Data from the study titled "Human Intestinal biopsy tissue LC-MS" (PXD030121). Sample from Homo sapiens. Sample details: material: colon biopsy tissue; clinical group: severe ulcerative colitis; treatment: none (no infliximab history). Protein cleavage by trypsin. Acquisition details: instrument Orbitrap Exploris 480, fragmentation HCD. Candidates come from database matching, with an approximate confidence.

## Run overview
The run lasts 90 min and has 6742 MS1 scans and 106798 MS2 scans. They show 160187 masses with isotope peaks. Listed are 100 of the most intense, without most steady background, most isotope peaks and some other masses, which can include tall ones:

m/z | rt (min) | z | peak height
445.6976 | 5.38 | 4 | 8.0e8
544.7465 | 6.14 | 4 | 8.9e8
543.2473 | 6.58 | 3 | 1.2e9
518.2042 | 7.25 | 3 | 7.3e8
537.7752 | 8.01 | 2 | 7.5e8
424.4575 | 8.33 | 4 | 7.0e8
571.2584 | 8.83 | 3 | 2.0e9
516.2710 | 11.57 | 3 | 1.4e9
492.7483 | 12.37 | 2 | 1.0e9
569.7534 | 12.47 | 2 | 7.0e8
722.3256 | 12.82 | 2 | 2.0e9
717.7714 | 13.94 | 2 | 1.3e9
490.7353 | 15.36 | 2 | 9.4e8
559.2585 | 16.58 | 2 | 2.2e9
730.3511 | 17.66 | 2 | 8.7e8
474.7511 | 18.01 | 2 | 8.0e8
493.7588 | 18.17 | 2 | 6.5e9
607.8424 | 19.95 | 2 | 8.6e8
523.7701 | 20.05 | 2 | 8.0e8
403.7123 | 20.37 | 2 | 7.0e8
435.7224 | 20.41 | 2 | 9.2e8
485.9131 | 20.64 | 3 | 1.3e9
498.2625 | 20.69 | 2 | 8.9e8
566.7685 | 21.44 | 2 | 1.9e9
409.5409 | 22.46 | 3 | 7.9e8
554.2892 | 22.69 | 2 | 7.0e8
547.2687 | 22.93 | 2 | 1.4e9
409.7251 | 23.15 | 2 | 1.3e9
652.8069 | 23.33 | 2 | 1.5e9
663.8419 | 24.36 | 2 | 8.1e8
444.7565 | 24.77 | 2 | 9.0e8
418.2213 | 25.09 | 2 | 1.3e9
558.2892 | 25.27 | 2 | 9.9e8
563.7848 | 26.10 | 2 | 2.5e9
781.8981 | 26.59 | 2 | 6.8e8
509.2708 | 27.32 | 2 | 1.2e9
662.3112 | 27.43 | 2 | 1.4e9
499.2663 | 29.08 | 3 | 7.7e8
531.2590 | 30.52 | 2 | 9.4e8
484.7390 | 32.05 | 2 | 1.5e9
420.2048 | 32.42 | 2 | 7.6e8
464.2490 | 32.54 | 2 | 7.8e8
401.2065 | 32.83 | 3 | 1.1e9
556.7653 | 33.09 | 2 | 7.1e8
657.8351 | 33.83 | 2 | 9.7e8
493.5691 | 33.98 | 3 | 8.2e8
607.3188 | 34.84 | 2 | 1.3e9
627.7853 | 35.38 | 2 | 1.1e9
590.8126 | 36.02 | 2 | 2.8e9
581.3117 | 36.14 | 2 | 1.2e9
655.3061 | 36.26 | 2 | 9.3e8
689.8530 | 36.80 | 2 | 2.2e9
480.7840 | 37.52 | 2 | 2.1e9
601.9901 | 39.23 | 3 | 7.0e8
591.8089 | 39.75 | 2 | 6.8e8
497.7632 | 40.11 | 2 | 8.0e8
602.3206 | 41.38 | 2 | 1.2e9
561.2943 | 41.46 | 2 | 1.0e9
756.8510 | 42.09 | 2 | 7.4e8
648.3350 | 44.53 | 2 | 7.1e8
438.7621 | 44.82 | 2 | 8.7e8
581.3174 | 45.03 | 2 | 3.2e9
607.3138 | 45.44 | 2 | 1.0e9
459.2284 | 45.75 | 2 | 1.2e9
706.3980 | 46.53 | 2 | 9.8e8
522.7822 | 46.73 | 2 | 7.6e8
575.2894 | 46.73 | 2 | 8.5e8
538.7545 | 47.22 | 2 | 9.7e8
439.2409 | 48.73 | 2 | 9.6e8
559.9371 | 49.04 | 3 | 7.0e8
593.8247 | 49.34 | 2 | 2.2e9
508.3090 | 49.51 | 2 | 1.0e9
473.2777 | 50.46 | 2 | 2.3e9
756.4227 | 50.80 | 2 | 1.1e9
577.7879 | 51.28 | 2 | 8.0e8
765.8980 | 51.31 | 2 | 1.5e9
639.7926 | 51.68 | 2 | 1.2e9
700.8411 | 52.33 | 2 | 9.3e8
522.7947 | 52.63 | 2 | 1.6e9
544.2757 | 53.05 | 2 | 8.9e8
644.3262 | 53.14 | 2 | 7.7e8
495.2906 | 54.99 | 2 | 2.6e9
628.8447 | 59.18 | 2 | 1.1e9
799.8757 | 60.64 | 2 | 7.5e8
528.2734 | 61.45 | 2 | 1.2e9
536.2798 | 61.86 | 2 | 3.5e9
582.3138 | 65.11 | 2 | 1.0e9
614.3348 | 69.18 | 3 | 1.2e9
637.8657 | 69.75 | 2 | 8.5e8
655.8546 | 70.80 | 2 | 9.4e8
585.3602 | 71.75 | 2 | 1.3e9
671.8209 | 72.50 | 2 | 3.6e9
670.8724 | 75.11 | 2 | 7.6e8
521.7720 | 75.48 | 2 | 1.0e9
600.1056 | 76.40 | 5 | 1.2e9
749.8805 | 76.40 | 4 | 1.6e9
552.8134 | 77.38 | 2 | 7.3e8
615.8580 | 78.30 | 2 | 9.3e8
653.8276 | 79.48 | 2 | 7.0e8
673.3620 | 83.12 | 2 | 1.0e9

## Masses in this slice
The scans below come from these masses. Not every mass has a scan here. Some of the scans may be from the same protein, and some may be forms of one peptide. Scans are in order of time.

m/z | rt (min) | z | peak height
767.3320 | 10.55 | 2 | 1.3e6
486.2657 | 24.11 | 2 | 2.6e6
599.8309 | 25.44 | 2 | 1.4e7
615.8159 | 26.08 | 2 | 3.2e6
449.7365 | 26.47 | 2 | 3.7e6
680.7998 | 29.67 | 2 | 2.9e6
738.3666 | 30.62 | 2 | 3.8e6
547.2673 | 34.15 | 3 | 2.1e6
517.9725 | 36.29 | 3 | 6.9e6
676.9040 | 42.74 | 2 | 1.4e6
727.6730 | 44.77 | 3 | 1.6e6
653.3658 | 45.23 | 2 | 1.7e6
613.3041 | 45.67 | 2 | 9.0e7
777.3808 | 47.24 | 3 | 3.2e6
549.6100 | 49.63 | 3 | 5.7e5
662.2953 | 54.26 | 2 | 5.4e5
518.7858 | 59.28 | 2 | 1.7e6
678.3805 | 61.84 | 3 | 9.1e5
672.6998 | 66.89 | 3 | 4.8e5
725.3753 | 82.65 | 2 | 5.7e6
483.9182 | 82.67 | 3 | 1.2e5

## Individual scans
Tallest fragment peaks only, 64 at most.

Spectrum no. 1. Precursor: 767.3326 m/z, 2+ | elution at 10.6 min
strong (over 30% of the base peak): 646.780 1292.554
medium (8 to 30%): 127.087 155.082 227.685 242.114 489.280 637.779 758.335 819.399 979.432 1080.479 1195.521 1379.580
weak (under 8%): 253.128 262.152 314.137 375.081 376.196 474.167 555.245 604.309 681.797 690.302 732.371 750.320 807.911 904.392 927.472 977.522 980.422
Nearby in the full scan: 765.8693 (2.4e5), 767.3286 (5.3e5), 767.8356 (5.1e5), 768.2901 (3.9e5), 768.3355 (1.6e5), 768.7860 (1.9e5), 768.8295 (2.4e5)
Best candidate: GPSPDTC[Carbamidomethyl]SQDLNSR - 0.99
From: Cystatin-F (CST7, O76096)
What each peak is: 127.087 = a2; 155.082 = b2; 242.114 = b3; 262.152 = y2; 314.137 = internal-PDT; 376.196 = y3; 474.167 = internal-PDTC[Carbamidomethyl]; 489.280 = y4; 555.245 = b6; 604.309 = y5; 637.779 = y11-H2O²⁺; 646.780 = y11²⁺; 681.797 = y12-NH3²⁺; 690.302 = y12²⁺; 732.371 = y6; 758.335 = p-H2O²⁺; 819.399 = y7; 979.432 = y8; 1080.479 = y9; 1195.521 = y10; 1292.554 = y11; 1379.580 = y12

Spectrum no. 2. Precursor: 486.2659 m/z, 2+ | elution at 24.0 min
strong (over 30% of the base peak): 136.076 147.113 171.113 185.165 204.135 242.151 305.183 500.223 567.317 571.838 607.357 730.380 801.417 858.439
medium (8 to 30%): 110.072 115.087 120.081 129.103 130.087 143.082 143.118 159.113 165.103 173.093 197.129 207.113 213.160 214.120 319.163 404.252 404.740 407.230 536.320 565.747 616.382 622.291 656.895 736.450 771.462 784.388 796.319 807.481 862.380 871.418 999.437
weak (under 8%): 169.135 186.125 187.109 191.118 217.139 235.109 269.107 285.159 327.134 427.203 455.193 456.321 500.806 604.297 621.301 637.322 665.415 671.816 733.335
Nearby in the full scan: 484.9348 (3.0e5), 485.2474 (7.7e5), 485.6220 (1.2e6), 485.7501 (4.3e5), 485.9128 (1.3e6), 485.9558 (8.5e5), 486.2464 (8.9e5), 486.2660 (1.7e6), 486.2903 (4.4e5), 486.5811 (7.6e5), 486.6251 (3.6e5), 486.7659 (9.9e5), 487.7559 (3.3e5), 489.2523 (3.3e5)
Best candidate: LGAYYVTGK - 0.99
From: Cytochrome c oxidase assembly factor 7 (COA7, Q96BR5)
What each peak is: 129.103 = y1-H2O; 130.087 = y1-NH3; 136.076 = imm Y; 143.118 = a2; 147.113 = y1; 171.113 = b2; 186.125 = y2-H2O; 187.109 = y2-NH3; 204.135 = y2; 207.113 = internal-AY-CO; 235.109 = internal-AY; 242.151 = b3; 305.183 = y3; 327.134 = internal-YY; 404.252 = y4; 455.193 = internal-GAYY; 567.317 = y5; 730.380 = y6; 784.388 = y7-NH3; 801.417 = y7; 858.439 = y8

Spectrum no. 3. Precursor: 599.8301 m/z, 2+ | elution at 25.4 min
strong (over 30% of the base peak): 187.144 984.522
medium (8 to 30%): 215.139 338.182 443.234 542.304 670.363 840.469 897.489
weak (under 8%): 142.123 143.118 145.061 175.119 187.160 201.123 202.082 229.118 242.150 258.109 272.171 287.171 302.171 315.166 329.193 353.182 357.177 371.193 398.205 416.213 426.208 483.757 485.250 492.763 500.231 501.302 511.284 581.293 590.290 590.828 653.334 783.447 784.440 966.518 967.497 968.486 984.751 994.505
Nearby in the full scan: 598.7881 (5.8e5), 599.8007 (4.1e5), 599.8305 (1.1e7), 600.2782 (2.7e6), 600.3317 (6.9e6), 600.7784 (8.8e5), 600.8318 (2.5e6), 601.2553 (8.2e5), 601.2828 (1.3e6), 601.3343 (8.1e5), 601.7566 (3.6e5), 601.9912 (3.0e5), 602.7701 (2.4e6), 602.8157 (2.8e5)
Best candidate: TLSGGIQVNGPR - 0.99
From: Guanylate-binding protein 1 (GBP1, P32455)
What each peak is: 145.061 = internal-SG; 175.119 = y1; 187.144 = a2; 201.123 = internal-LS; 202.082 = internal-SGG; 215.139 = b2; 242.150 = internal-IQ; 272.171 = y2; 302.171 = b3; 315.166 = internal-LSGG; 329.193 = y3; 398.205 = b5-H2O; 416.213 = b5; 426.208 = y4-NH3; 443.234 = y4; 483.757 = y10-H2O²⁺; 492.763 = y10²⁺; 511.284 = b6-H2O; 542.304 = y5; 590.828 = p-H2O²⁺; 653.334 = y6-NH3; 670.363 = y6; 783.447 = y7; 840.469 = y8; 897.489 = y9; 966.518 = y10-H2O; 967.497 = y10-NH3; 984.522 = y10

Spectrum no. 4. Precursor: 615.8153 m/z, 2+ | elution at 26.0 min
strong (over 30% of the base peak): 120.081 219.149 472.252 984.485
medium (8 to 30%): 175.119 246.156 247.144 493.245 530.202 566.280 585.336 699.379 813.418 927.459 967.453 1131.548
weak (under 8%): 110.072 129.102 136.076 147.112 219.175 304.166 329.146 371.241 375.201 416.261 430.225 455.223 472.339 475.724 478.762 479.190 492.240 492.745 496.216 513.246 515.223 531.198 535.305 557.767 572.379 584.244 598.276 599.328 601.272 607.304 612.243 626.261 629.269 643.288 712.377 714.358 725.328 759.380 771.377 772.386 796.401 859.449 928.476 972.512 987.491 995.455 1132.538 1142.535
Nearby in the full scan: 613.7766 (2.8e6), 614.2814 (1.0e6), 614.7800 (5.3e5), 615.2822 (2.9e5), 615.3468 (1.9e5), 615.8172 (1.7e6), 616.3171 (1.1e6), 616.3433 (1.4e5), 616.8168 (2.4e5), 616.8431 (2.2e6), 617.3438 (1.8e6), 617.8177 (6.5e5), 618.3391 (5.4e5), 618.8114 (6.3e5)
Best candidate: VFGNNNIPEAR - 0.99
From: Matrix-remodeling-associated protein 5 (MXRA5, Q9NR99)
What each peak is: 120.081 = imm F; 175.119 = y1; 219.149 = a2; 246.156 = y2; 247.144 = b2; 304.166 = b3; 375.201 = y3; 455.223 = y4-NH3; 472.252 = y4; 492.745 = y9²⁺; 515.223 = b5-NH3; 557.767 = y10-NH3²⁺; 566.280 = y10²⁺; 585.336 = y5; 607.304 = p-NH3²⁺; 629.269 = b6-NH3; 699.379 = y6; 759.380 = b7; 796.401 = y7-NH3; 813.418 = y7; 927.459 = y8; 967.453 = b9-H2O; 984.485 = y9; 1131.548 = y10

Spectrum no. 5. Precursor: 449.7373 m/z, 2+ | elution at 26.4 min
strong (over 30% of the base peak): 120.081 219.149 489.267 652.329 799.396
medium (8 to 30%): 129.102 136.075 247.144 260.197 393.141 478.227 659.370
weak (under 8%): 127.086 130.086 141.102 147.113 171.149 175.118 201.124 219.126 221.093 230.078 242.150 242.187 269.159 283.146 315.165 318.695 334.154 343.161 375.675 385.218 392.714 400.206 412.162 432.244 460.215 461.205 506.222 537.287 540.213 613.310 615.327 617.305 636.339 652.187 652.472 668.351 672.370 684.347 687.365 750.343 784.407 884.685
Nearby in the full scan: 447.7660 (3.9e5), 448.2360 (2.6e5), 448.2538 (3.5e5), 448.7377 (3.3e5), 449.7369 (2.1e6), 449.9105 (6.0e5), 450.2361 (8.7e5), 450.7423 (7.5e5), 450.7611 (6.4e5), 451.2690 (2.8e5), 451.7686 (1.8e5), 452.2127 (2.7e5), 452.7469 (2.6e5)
Best candidate: VFYGGDLK - 0.99
From: Matrix-remodeling-associated protein 5 (MXRA5, Q9NR99)
What each peak is: 120.081 = imm F; 129.102 = y1-H2O; 130.086 = y1-NH3; 136.075 = imm Y; 147.113 = y1; 219.149 = a2; 221.093 = internal-YG; 230.078 = internal-GGD; 242.187 = y2-H2O; 247.144 = b2; 260.197 = y2; 343.161 = internal-GGDL; 393.141 = internal-YGGD; 400.206 = y7²⁺; 432.244 = y4; 489.267 = y5; 652.329 = y6; 799.396 = y7

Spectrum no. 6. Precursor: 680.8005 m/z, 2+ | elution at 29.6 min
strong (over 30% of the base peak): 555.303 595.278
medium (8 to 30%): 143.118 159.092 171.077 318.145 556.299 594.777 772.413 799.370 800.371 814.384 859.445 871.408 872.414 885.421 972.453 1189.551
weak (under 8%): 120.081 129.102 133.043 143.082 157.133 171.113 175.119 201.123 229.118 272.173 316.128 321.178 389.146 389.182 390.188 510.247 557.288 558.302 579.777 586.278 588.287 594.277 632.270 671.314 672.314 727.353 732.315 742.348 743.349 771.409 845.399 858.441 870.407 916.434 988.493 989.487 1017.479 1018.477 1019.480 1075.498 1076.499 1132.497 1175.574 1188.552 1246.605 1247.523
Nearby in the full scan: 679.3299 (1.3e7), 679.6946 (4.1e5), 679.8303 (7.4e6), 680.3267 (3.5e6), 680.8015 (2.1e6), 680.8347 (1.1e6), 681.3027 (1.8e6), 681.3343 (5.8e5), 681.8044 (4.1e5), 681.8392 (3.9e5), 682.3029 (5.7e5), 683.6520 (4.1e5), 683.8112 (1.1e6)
Best candidate: LDC[Carbamidomethyl]SASGDPWPR - 0.99
From: Matrix-remodeling-associated protein 5 (MXRA5, Q9NR99)
What each peak is: 133.043 = imm C(cam); 159.092 = imm W; 175.119 = y1; 201.123 = a2; 229.118 = b2; 272.173 = y2; 389.146 = b3; 555.303 = y4; 727.353 = y6; 814.384 = y7; 885.421 = y8; 972.453 = y9

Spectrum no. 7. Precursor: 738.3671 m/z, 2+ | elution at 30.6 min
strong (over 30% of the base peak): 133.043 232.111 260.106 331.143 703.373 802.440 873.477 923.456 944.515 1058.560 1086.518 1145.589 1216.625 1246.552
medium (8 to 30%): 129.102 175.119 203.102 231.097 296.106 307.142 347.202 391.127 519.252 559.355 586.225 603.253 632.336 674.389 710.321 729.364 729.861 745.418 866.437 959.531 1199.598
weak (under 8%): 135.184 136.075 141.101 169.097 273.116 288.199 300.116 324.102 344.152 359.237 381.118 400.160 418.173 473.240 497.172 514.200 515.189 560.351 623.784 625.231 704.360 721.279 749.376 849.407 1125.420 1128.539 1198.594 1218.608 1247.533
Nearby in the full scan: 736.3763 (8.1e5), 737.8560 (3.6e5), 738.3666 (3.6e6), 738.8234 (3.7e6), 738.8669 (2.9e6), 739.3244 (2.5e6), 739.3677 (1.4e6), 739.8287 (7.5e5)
Best candidate: C[Carbamidomethyl]VASNAAGADSLAIR - 0.99
From: Matrix-remodeling-associated protein 5 (MXRA5, Q9NR99)
What each peak is: 133.043 = a1; 175.119 = y1; 232.111 = a2; 260.106 = b2; 288.199 = y2; 331.143 = b3; 359.237 = y3; 400.160 = b4-H2O; 418.173 = b4; 515.189 = b5-NH3; 559.355 = y5; 586.225 = b6-NH3; 603.253 = b6; 729.364 = p-H2O²⁺; 729.861 = p-H2O²⁺ iso1; 745.418 = y7; 802.440 = y8; 873.477 = y9; 944.515 = y10; 1058.560 = y11; 1145.589 = y12; 1199.598 = y13-NH3; 1216.625 = y13
Apparently also in the isolation window: TEC[Carbamidomethyl]YGYALGDATR, charge 2, m/z 738.82; its peaks: 231.097 = b2; 347.202 = y3; 391.127 = b3; 519.252 = y5; 632.336 = y6; 703.373 = y7; 866.437 = y8; 923.456 = y9; 1086.518 = y10; 1246.552 = y11

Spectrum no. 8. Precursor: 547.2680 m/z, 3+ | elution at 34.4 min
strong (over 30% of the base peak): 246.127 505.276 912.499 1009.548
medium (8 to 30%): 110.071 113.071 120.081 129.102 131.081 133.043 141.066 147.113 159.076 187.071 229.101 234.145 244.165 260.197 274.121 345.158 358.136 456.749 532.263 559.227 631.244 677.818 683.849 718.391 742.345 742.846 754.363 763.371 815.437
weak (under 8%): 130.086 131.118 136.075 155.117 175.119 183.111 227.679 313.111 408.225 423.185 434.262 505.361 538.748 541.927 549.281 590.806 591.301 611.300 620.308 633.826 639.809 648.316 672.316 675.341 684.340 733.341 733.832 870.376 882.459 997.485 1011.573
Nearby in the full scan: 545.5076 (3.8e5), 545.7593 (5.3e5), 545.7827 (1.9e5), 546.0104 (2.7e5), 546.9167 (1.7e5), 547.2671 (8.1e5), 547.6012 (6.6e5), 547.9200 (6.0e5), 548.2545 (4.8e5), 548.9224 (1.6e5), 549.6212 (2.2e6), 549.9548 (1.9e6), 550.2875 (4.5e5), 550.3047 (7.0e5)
Best candidate: C[Carbamidomethyl]LADGNPPPHFSISK - 0.99
From: Cell surface glycoprotein MUC18 (MCAM, P43121)
What each peak is: 110.071 = imm H; 120.081 = imm F; 129.102 = y1-H2O; 130.086 = y1-NH3; 133.043 = a1; 147.113 = y1; 159.076 = internal-AD-CO; 187.071 = internal-AD; 234.145 = y2; 246.127 = a2; 274.121 = b2; 345.158 = b3; 358.136 = internal-ADGN; 408.225 = y7²⁺; 434.262 = y4; 456.749 = y8²⁺; 505.276 = y9²⁺; 590.806 = y11²⁺; 631.244 = b6; 639.809 = y12-NH3²⁺; 648.316 = y12²⁺; 675.341 = y13-NH3²⁺; 683.849 = y13²⁺; 718.391 = y6; 815.437 = y7; 912.499 = y8; 1009.548 = y9

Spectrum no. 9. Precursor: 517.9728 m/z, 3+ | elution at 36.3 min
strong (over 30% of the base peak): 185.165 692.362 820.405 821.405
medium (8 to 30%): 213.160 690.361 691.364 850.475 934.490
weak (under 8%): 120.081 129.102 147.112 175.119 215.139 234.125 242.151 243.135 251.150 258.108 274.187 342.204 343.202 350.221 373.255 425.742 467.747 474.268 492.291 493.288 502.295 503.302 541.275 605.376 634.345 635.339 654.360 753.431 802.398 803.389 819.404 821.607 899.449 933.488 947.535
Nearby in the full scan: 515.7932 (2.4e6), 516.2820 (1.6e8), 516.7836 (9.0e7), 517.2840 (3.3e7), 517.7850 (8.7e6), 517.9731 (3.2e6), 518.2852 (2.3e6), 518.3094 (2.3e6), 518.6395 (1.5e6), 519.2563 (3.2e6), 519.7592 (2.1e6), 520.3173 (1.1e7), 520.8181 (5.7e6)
Best candidate: LHVAALPPVIHQEK - 0.90
From: Matrix-remodeling-associated protein 5 (MXRA5, Q9NR99)
What each peak is: 129.102 = y1-H2O; 147.112 = y1; 251.150 = b2; 350.221 = b3; 425.742 = y7²⁺; 474.268 = y8²⁺; 492.291 = b5; 541.275 = y4; 605.376 = b6; 654.360 = y5; 753.431 = y6; 850.475 = y7; 947.535 = y8

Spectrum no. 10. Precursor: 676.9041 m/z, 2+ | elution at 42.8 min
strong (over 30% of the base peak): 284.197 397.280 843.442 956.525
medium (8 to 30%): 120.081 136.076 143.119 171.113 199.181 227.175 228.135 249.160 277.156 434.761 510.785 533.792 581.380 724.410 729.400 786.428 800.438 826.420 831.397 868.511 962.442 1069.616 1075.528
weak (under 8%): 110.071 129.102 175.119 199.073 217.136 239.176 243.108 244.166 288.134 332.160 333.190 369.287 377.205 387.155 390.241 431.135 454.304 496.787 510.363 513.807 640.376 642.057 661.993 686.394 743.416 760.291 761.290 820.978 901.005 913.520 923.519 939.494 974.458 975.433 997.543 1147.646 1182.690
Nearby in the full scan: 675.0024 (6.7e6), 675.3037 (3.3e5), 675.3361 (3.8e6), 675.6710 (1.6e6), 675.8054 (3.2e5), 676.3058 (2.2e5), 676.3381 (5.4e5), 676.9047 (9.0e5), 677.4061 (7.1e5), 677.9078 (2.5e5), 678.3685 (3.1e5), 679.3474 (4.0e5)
Best candidate: AVILIGGPQK[Carbamyl]GTR - 0.90
From: Mannose-1-phosphate guanylyltransferase regulatory subunit alpha (GMPPA, Q96IJ6)
What each peak is: 143.119 = a2; 171.113 = b2; 175.119 = y1; 199.181 = internal-IL-CO; 227.175 = internal-IL; 228.135 = internal-IGG; 284.197 = b3; 333.190 = y3; 369.287 = a4; 397.280 = b4; 510.363 = b5; 729.400 = y6; 786.428 = y7; 826.420 = y8-NH3; 843.442 = y8; 939.494 = y9-NH3; 956.525 = y9; 1069.616 = y10; 1182.690 = y11

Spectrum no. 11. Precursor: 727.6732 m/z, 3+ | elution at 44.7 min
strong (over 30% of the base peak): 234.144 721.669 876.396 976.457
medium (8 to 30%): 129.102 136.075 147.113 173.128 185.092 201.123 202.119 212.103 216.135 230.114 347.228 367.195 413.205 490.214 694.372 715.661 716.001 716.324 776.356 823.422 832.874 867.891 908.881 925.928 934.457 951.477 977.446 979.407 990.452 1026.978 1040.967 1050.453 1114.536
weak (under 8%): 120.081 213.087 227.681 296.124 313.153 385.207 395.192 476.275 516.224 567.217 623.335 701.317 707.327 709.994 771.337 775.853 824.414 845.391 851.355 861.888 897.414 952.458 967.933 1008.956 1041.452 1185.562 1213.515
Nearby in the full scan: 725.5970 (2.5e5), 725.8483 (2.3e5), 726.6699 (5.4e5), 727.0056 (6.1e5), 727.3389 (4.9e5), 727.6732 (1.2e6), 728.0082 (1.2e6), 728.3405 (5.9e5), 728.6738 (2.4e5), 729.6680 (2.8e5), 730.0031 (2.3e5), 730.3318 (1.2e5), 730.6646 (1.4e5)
Best candidate: no peptide assigned

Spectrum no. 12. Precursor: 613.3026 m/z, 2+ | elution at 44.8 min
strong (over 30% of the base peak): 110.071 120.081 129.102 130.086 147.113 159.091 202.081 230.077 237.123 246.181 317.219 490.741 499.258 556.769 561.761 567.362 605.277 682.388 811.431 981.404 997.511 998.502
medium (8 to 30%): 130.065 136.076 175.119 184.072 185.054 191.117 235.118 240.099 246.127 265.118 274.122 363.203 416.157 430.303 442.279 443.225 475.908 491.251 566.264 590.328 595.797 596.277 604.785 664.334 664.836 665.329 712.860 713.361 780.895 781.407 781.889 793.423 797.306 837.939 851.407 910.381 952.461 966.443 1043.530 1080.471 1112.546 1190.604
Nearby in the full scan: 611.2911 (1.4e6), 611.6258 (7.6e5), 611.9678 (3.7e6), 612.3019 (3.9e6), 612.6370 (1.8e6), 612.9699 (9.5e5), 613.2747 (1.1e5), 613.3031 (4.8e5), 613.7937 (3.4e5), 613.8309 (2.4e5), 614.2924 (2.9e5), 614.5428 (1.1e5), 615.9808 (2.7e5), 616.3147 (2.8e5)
Best candidate: NNWEDHLAVK - 0.99
From: Putative heat shock protein HSP 90-alpha A5 (HSP90AA5P, Q58FG0)
What each peak is: 110.071 = imm H; 129.102 = y1-H2O; 130.086 = y1-NH3; 147.113 = y1; 159.091 = imm W; 246.181 = y2; 317.219 = y3; 430.303 = y4; 490.741 = y8-NH3²⁺; 499.258 = y8²⁺; 567.362 = y5; 604.785 = p-NH3²⁺; 682.388 = y6; 793.423 = y7-H2O; 811.431 = y7; 997.511 = y8

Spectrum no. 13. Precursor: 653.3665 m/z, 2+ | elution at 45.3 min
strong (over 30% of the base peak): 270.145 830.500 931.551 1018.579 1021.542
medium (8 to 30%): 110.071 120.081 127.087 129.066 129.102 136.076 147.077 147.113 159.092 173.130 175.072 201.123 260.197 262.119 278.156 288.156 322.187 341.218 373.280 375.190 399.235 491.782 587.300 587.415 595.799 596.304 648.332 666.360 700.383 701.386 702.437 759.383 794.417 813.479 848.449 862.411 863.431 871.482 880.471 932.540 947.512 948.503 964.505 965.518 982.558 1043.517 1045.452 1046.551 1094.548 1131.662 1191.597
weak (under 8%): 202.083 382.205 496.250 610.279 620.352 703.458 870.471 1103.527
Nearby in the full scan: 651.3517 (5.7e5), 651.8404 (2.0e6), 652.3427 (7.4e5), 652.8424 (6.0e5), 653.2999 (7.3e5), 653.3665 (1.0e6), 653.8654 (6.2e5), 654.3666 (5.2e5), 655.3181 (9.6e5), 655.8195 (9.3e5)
Best candidate: SSLSTQDTLLIK - 0.99
From: Matrix-remodeling-associated protein 5 (MXRA5, Q9NR99)
What each peak is: 129.102 = y1-H2O; 147.077 = a2; 147.113 = y1; 175.072 = b2; 260.197 = y2; 270.145 = b3-H2O; 288.156 = b3; 373.280 = y3; 375.190 = b4; 587.415 = y5; 702.437 = y6; 813.479 = y7-NH3; 830.500 = y7; 931.551 = y8; 1018.579 = y9; 1046.551 = b10; 1131.662 = y10

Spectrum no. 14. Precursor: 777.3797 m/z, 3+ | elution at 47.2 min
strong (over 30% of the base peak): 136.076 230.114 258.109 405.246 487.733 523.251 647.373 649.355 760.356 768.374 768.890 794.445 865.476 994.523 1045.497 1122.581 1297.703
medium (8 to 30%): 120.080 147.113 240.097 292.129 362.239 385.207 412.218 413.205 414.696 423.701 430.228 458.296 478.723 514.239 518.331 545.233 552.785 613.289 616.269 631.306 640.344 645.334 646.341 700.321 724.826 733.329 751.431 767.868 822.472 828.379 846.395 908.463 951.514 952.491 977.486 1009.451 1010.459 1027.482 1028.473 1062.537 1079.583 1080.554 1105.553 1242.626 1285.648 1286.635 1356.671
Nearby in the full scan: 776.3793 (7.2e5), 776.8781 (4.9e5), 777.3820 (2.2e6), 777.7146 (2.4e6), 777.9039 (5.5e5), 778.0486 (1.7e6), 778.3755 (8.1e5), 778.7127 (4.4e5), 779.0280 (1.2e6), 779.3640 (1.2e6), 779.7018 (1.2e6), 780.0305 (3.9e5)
Best candidate: QTTVSNSQQAYQEAFEISK[Carbamyl]K - 0.90
From: 14-3-3 protein beta/alpha (YWHAB, P31946)
What each peak is: 120.080 = imm F; 136.076 = imm Y; 147.113 = y1; 230.114 = b2; 240.097 = internal-QE-H2O; 258.109 = internal-QE; 292.129 = internal-YQ; 405.246 = y3; 412.218 = b4-H2O; 413.205 = b4-NH3; 430.228 = b4; 518.331 = y4; 552.785 = y9-H2O²⁺; 631.306 = b6; 647.373 = y5; 700.321 = b7-H2O; 794.445 = y6; 828.379 = b8-H2O; 846.395 = b8; 865.476 = y7; 977.486 = y8-NH3; 994.523 = y8; 1027.482 = b10-H2O; 1028.473 = b10-NH3; 1045.497 = b10; 1105.553 = y9-NH3; 1122.581 = y9; 1285.648 = y10; 1356.671 = y11

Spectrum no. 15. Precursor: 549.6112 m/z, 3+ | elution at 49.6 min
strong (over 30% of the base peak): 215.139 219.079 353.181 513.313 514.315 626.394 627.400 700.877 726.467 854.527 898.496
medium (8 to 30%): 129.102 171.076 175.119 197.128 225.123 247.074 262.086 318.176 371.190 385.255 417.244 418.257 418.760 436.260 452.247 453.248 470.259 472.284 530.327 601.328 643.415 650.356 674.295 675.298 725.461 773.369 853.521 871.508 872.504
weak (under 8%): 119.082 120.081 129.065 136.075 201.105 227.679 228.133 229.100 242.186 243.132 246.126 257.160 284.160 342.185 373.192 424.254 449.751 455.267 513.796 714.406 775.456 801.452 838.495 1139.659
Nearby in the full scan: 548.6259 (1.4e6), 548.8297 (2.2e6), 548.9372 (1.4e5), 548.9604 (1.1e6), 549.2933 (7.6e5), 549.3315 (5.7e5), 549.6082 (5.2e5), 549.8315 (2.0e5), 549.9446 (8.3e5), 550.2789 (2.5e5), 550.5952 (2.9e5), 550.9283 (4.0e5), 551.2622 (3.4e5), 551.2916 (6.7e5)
Best candidate: DMTC[Carbamidomethyl]LKPSIESPLR - 0.99
From: Matrix-remodeling-associated protein 5 (MXRA5, Q9NR99)
What each peak is: 175.119 = y1; 219.079 = a2; 228.133 = y4-NH3²⁺; 247.074 = b2; 385.255 = y3; 449.751 = y8²⁺; 455.267 = y4-NH3; 472.284 = y4; 513.796 = y9²⁺; 601.328 = y5; 650.356 = y11²⁺; 700.877 = y12²⁺; 714.406 = y6; 801.452 = y7; 898.496 = y8; 1139.659 = y10
Apparently also in the isolation window: EIQVIPLQR, charge 2, m/z 548.33; its peaks: 243.132 = b2; 371.190 = b3; 470.259 = b4; 513.313 = y4; 626.394 = y5; 725.461 = y6; 853.521 = y7

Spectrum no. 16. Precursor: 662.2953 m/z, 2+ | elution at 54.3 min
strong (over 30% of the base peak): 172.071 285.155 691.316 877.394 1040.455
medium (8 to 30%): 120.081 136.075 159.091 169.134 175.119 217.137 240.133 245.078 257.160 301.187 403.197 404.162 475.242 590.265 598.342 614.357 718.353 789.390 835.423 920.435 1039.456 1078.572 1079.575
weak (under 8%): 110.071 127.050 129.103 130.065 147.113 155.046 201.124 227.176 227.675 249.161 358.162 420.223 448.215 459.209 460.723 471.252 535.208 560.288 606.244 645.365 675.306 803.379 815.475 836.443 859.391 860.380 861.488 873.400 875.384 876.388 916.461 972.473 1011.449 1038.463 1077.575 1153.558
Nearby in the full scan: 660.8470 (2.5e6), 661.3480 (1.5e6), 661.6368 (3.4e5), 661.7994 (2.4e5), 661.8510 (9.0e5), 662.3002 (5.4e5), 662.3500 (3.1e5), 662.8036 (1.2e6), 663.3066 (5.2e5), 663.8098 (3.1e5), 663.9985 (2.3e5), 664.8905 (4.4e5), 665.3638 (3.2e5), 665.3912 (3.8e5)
Best candidate: C[Pyro-carbamidomethyl]FLMAC[Carbamidomethyl]EKPGK - 0.50 / something else - 0.50
From: Cytochrome c oxidase assembly factor 7 (COA7, Q96BR5), if the peptide is right
What each peak is: 120.081 = imm F; 129.103 = y1-H2O; 147.113 = y1; 301.187 = y3; 404.162 = b3; 460.723 = y8²⁺; 535.208 = b4; 606.244 = b5; 718.353 = y6; 789.390 = y7; 920.435 = y8

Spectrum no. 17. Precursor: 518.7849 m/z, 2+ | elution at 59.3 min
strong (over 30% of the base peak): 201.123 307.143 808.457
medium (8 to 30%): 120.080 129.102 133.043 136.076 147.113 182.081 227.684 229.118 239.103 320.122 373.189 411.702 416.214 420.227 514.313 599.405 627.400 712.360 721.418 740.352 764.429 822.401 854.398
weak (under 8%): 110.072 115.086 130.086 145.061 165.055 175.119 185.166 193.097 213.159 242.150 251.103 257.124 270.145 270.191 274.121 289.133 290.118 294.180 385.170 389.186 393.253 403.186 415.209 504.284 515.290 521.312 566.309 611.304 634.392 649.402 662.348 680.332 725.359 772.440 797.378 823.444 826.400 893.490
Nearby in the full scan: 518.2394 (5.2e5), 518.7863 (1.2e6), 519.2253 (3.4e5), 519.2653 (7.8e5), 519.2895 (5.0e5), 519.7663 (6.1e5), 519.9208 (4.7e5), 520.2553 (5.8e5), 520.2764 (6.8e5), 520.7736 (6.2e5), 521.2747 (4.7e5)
Best candidate: DLSSLQVFK - 0.99
From: Matrix-remodeling-associated protein 5 (MXRA5, Q9NR99)
What each peak is: 120.080 = imm F; 129.102 = y1-H2O; 130.086 = y1-NH3; 147.113 = y1; 201.123 = a2; 229.118 = b2; 294.180 = y2; 385.170 = b4-H2O; 393.253 = y3; 403.186 = b4; 416.214 = internal-SSLQ; 504.284 = y4-NH3; 521.312 = y4; 634.392 = y5; 721.418 = y6; 808.457 = y7

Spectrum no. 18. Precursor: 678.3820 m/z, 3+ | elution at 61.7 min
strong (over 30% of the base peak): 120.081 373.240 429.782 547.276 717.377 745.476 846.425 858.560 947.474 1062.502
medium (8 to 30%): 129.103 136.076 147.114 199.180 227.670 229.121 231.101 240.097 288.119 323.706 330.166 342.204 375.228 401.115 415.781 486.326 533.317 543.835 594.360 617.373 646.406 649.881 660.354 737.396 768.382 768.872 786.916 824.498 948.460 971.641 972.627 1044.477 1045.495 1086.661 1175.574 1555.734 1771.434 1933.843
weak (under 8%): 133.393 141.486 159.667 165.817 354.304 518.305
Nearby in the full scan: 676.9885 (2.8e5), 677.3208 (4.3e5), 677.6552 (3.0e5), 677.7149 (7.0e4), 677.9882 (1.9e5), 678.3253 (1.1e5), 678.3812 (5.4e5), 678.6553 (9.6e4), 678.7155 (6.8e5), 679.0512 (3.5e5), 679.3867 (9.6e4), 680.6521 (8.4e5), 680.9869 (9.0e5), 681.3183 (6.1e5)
Best candidate: KPGHILVLLDTEGLGDVEK - 0.99
From: Guanylate-binding protein 1 (GBP1, P32455)
What each peak is: 129.103 = y1-H2O; 147.114 = y1; 229.121 = internal-LD; 288.119 = internal-TEG; 323.706 = b6²⁺; 330.166 = internal-LDT; 342.204 = internal-LLD; 373.240 = b7²⁺; 375.228 = y3; 429.782 = b8²⁺; 486.326 = b9²⁺; 533.317 = b5; 543.835 = b10²⁺; 547.276 = y5; 594.360 = b11²⁺; 646.406 = b6; 649.881 = b12-H2O²⁺; 660.354 = y6; 717.377 = y7; 745.476 = b7; 846.425 = y8; 858.560 = b8; 947.474 = y9; 971.641 = b9; 1044.477 = y10-H2O; 1062.502 = y10; 1086.661 = b10; 1175.574 = y11

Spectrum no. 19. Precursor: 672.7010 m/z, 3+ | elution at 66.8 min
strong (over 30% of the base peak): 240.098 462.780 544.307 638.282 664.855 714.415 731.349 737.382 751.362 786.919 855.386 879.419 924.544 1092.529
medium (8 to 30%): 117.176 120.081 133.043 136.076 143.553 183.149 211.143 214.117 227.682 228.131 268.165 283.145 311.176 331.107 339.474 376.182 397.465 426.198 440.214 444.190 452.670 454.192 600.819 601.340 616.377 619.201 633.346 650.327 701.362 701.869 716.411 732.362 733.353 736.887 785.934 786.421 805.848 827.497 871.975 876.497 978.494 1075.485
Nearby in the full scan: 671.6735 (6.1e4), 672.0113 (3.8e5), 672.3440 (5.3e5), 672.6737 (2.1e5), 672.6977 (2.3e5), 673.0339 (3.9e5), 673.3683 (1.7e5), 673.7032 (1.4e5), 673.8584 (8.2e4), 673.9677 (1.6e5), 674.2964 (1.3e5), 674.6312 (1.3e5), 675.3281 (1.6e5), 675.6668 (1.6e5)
Best candidate: APEEPNIQVNPLGIPVNSK - 0.90
From: Cell surface glycoprotein MUC18 (MCAM, P43121)
What each peak is: 268.165 = internal-PLG; 462.780 = y9²⁺; 544.307 = y5; 638.282 = b6; 714.415 = y7; 733.353 = b7-H2O; 751.362 = b7; 827.497 = y8; 879.419 = b8; 924.544 = y9; 978.494 = b9; 1092.529 = b10

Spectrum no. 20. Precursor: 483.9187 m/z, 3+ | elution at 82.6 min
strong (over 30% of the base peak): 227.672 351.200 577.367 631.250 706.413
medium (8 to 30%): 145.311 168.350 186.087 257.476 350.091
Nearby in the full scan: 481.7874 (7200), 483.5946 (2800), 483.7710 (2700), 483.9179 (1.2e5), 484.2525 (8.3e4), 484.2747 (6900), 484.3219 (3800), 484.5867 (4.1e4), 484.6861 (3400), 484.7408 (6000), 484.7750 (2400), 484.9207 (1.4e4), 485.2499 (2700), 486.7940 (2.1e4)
Best candidate: NAAENMLEILGFK - 0.90
From: Double-stranded RNA-binding protein Staufen homolog 1 (STAU1, O95793)
What each peak is: 186.087 = b2; 351.200 = y3; 577.367 = y5; 631.250 = b6; 706.413 = y6

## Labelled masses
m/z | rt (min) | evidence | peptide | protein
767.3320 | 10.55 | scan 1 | GPSPDTC[Carbamidomethyl]SQDLNSR | CST7
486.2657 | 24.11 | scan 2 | LGAYYVTGK | COA7
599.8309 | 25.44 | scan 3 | TLSGGIQVNGPR | GBP1
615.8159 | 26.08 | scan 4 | VFGNNNIPEAR | MXRA5
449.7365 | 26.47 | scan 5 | VFYGGDLK | MXRA5
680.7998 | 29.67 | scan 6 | LDC[Carbamidomethyl]SASGDPWPR | MXRA5
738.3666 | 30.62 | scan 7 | C[Carbamidomethyl]VASNAAGADSLAIR | MXRA5
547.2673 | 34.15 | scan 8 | C[Carbamidomethyl]LADGNPPPHFSISK | MCAM
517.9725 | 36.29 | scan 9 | LHVAALPPVIHQEK | MXRA5
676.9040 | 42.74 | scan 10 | AVILIGGPQK[Carbamyl]GTR | GMPPA
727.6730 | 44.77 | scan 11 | unknown | -
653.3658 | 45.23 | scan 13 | SSLSTQDTLLIK | MXRA5
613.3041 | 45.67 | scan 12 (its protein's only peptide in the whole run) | NNWEDHLAVK | HSP90AA5P (rests on one peptide)
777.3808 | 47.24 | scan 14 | QTTVSNSQQAYQEAFEISK[Carbamyl]K | YWHAB
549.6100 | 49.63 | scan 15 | DMTC[Carbamidomethyl]LKPSIESPLR | MXRA5
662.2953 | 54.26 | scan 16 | C[Pyro-carbamidomethyl]FLMAC[Carbamidomethyl]EKPGK (uncertain) | COA7, if the peptide is right
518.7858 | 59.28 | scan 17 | DLSSLQVFK | MXRA5
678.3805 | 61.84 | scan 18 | KPGHILVLLDTEGLGDVEK | GBP1
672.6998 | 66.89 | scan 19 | APEEPNIQVNPLGIPVNSK | MCAM
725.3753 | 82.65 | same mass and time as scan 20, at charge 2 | NAAENMLEILGFK | STAU1
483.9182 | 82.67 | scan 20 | NAAENMLEILGFK | STAU1

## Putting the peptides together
- Scans 3 and 18: 2 peptides of Guanylate-binding protein 1 (GBP1, P32455). These scans cover residues 88-106 and 281-292 of its 592 residues.
- Scans 4, 5, 6, 7, 9, 13, 15 and 17: 8 peptides of Matrix-remodeling-associated protein 5 (MXRA5, Q9NR99). These scans cover residues 101-109, 272-285, 1046-1057, 1701-1711, 2025-2053, 2166-2177 and 2255-2262 of its 2828 residues.
- Scans 8 and 19: 2 peptides of Cell surface glycoprotein MUC18 (MCAM, P43121). These scans cover residues 135-153 and 272-286 of its 646 residues.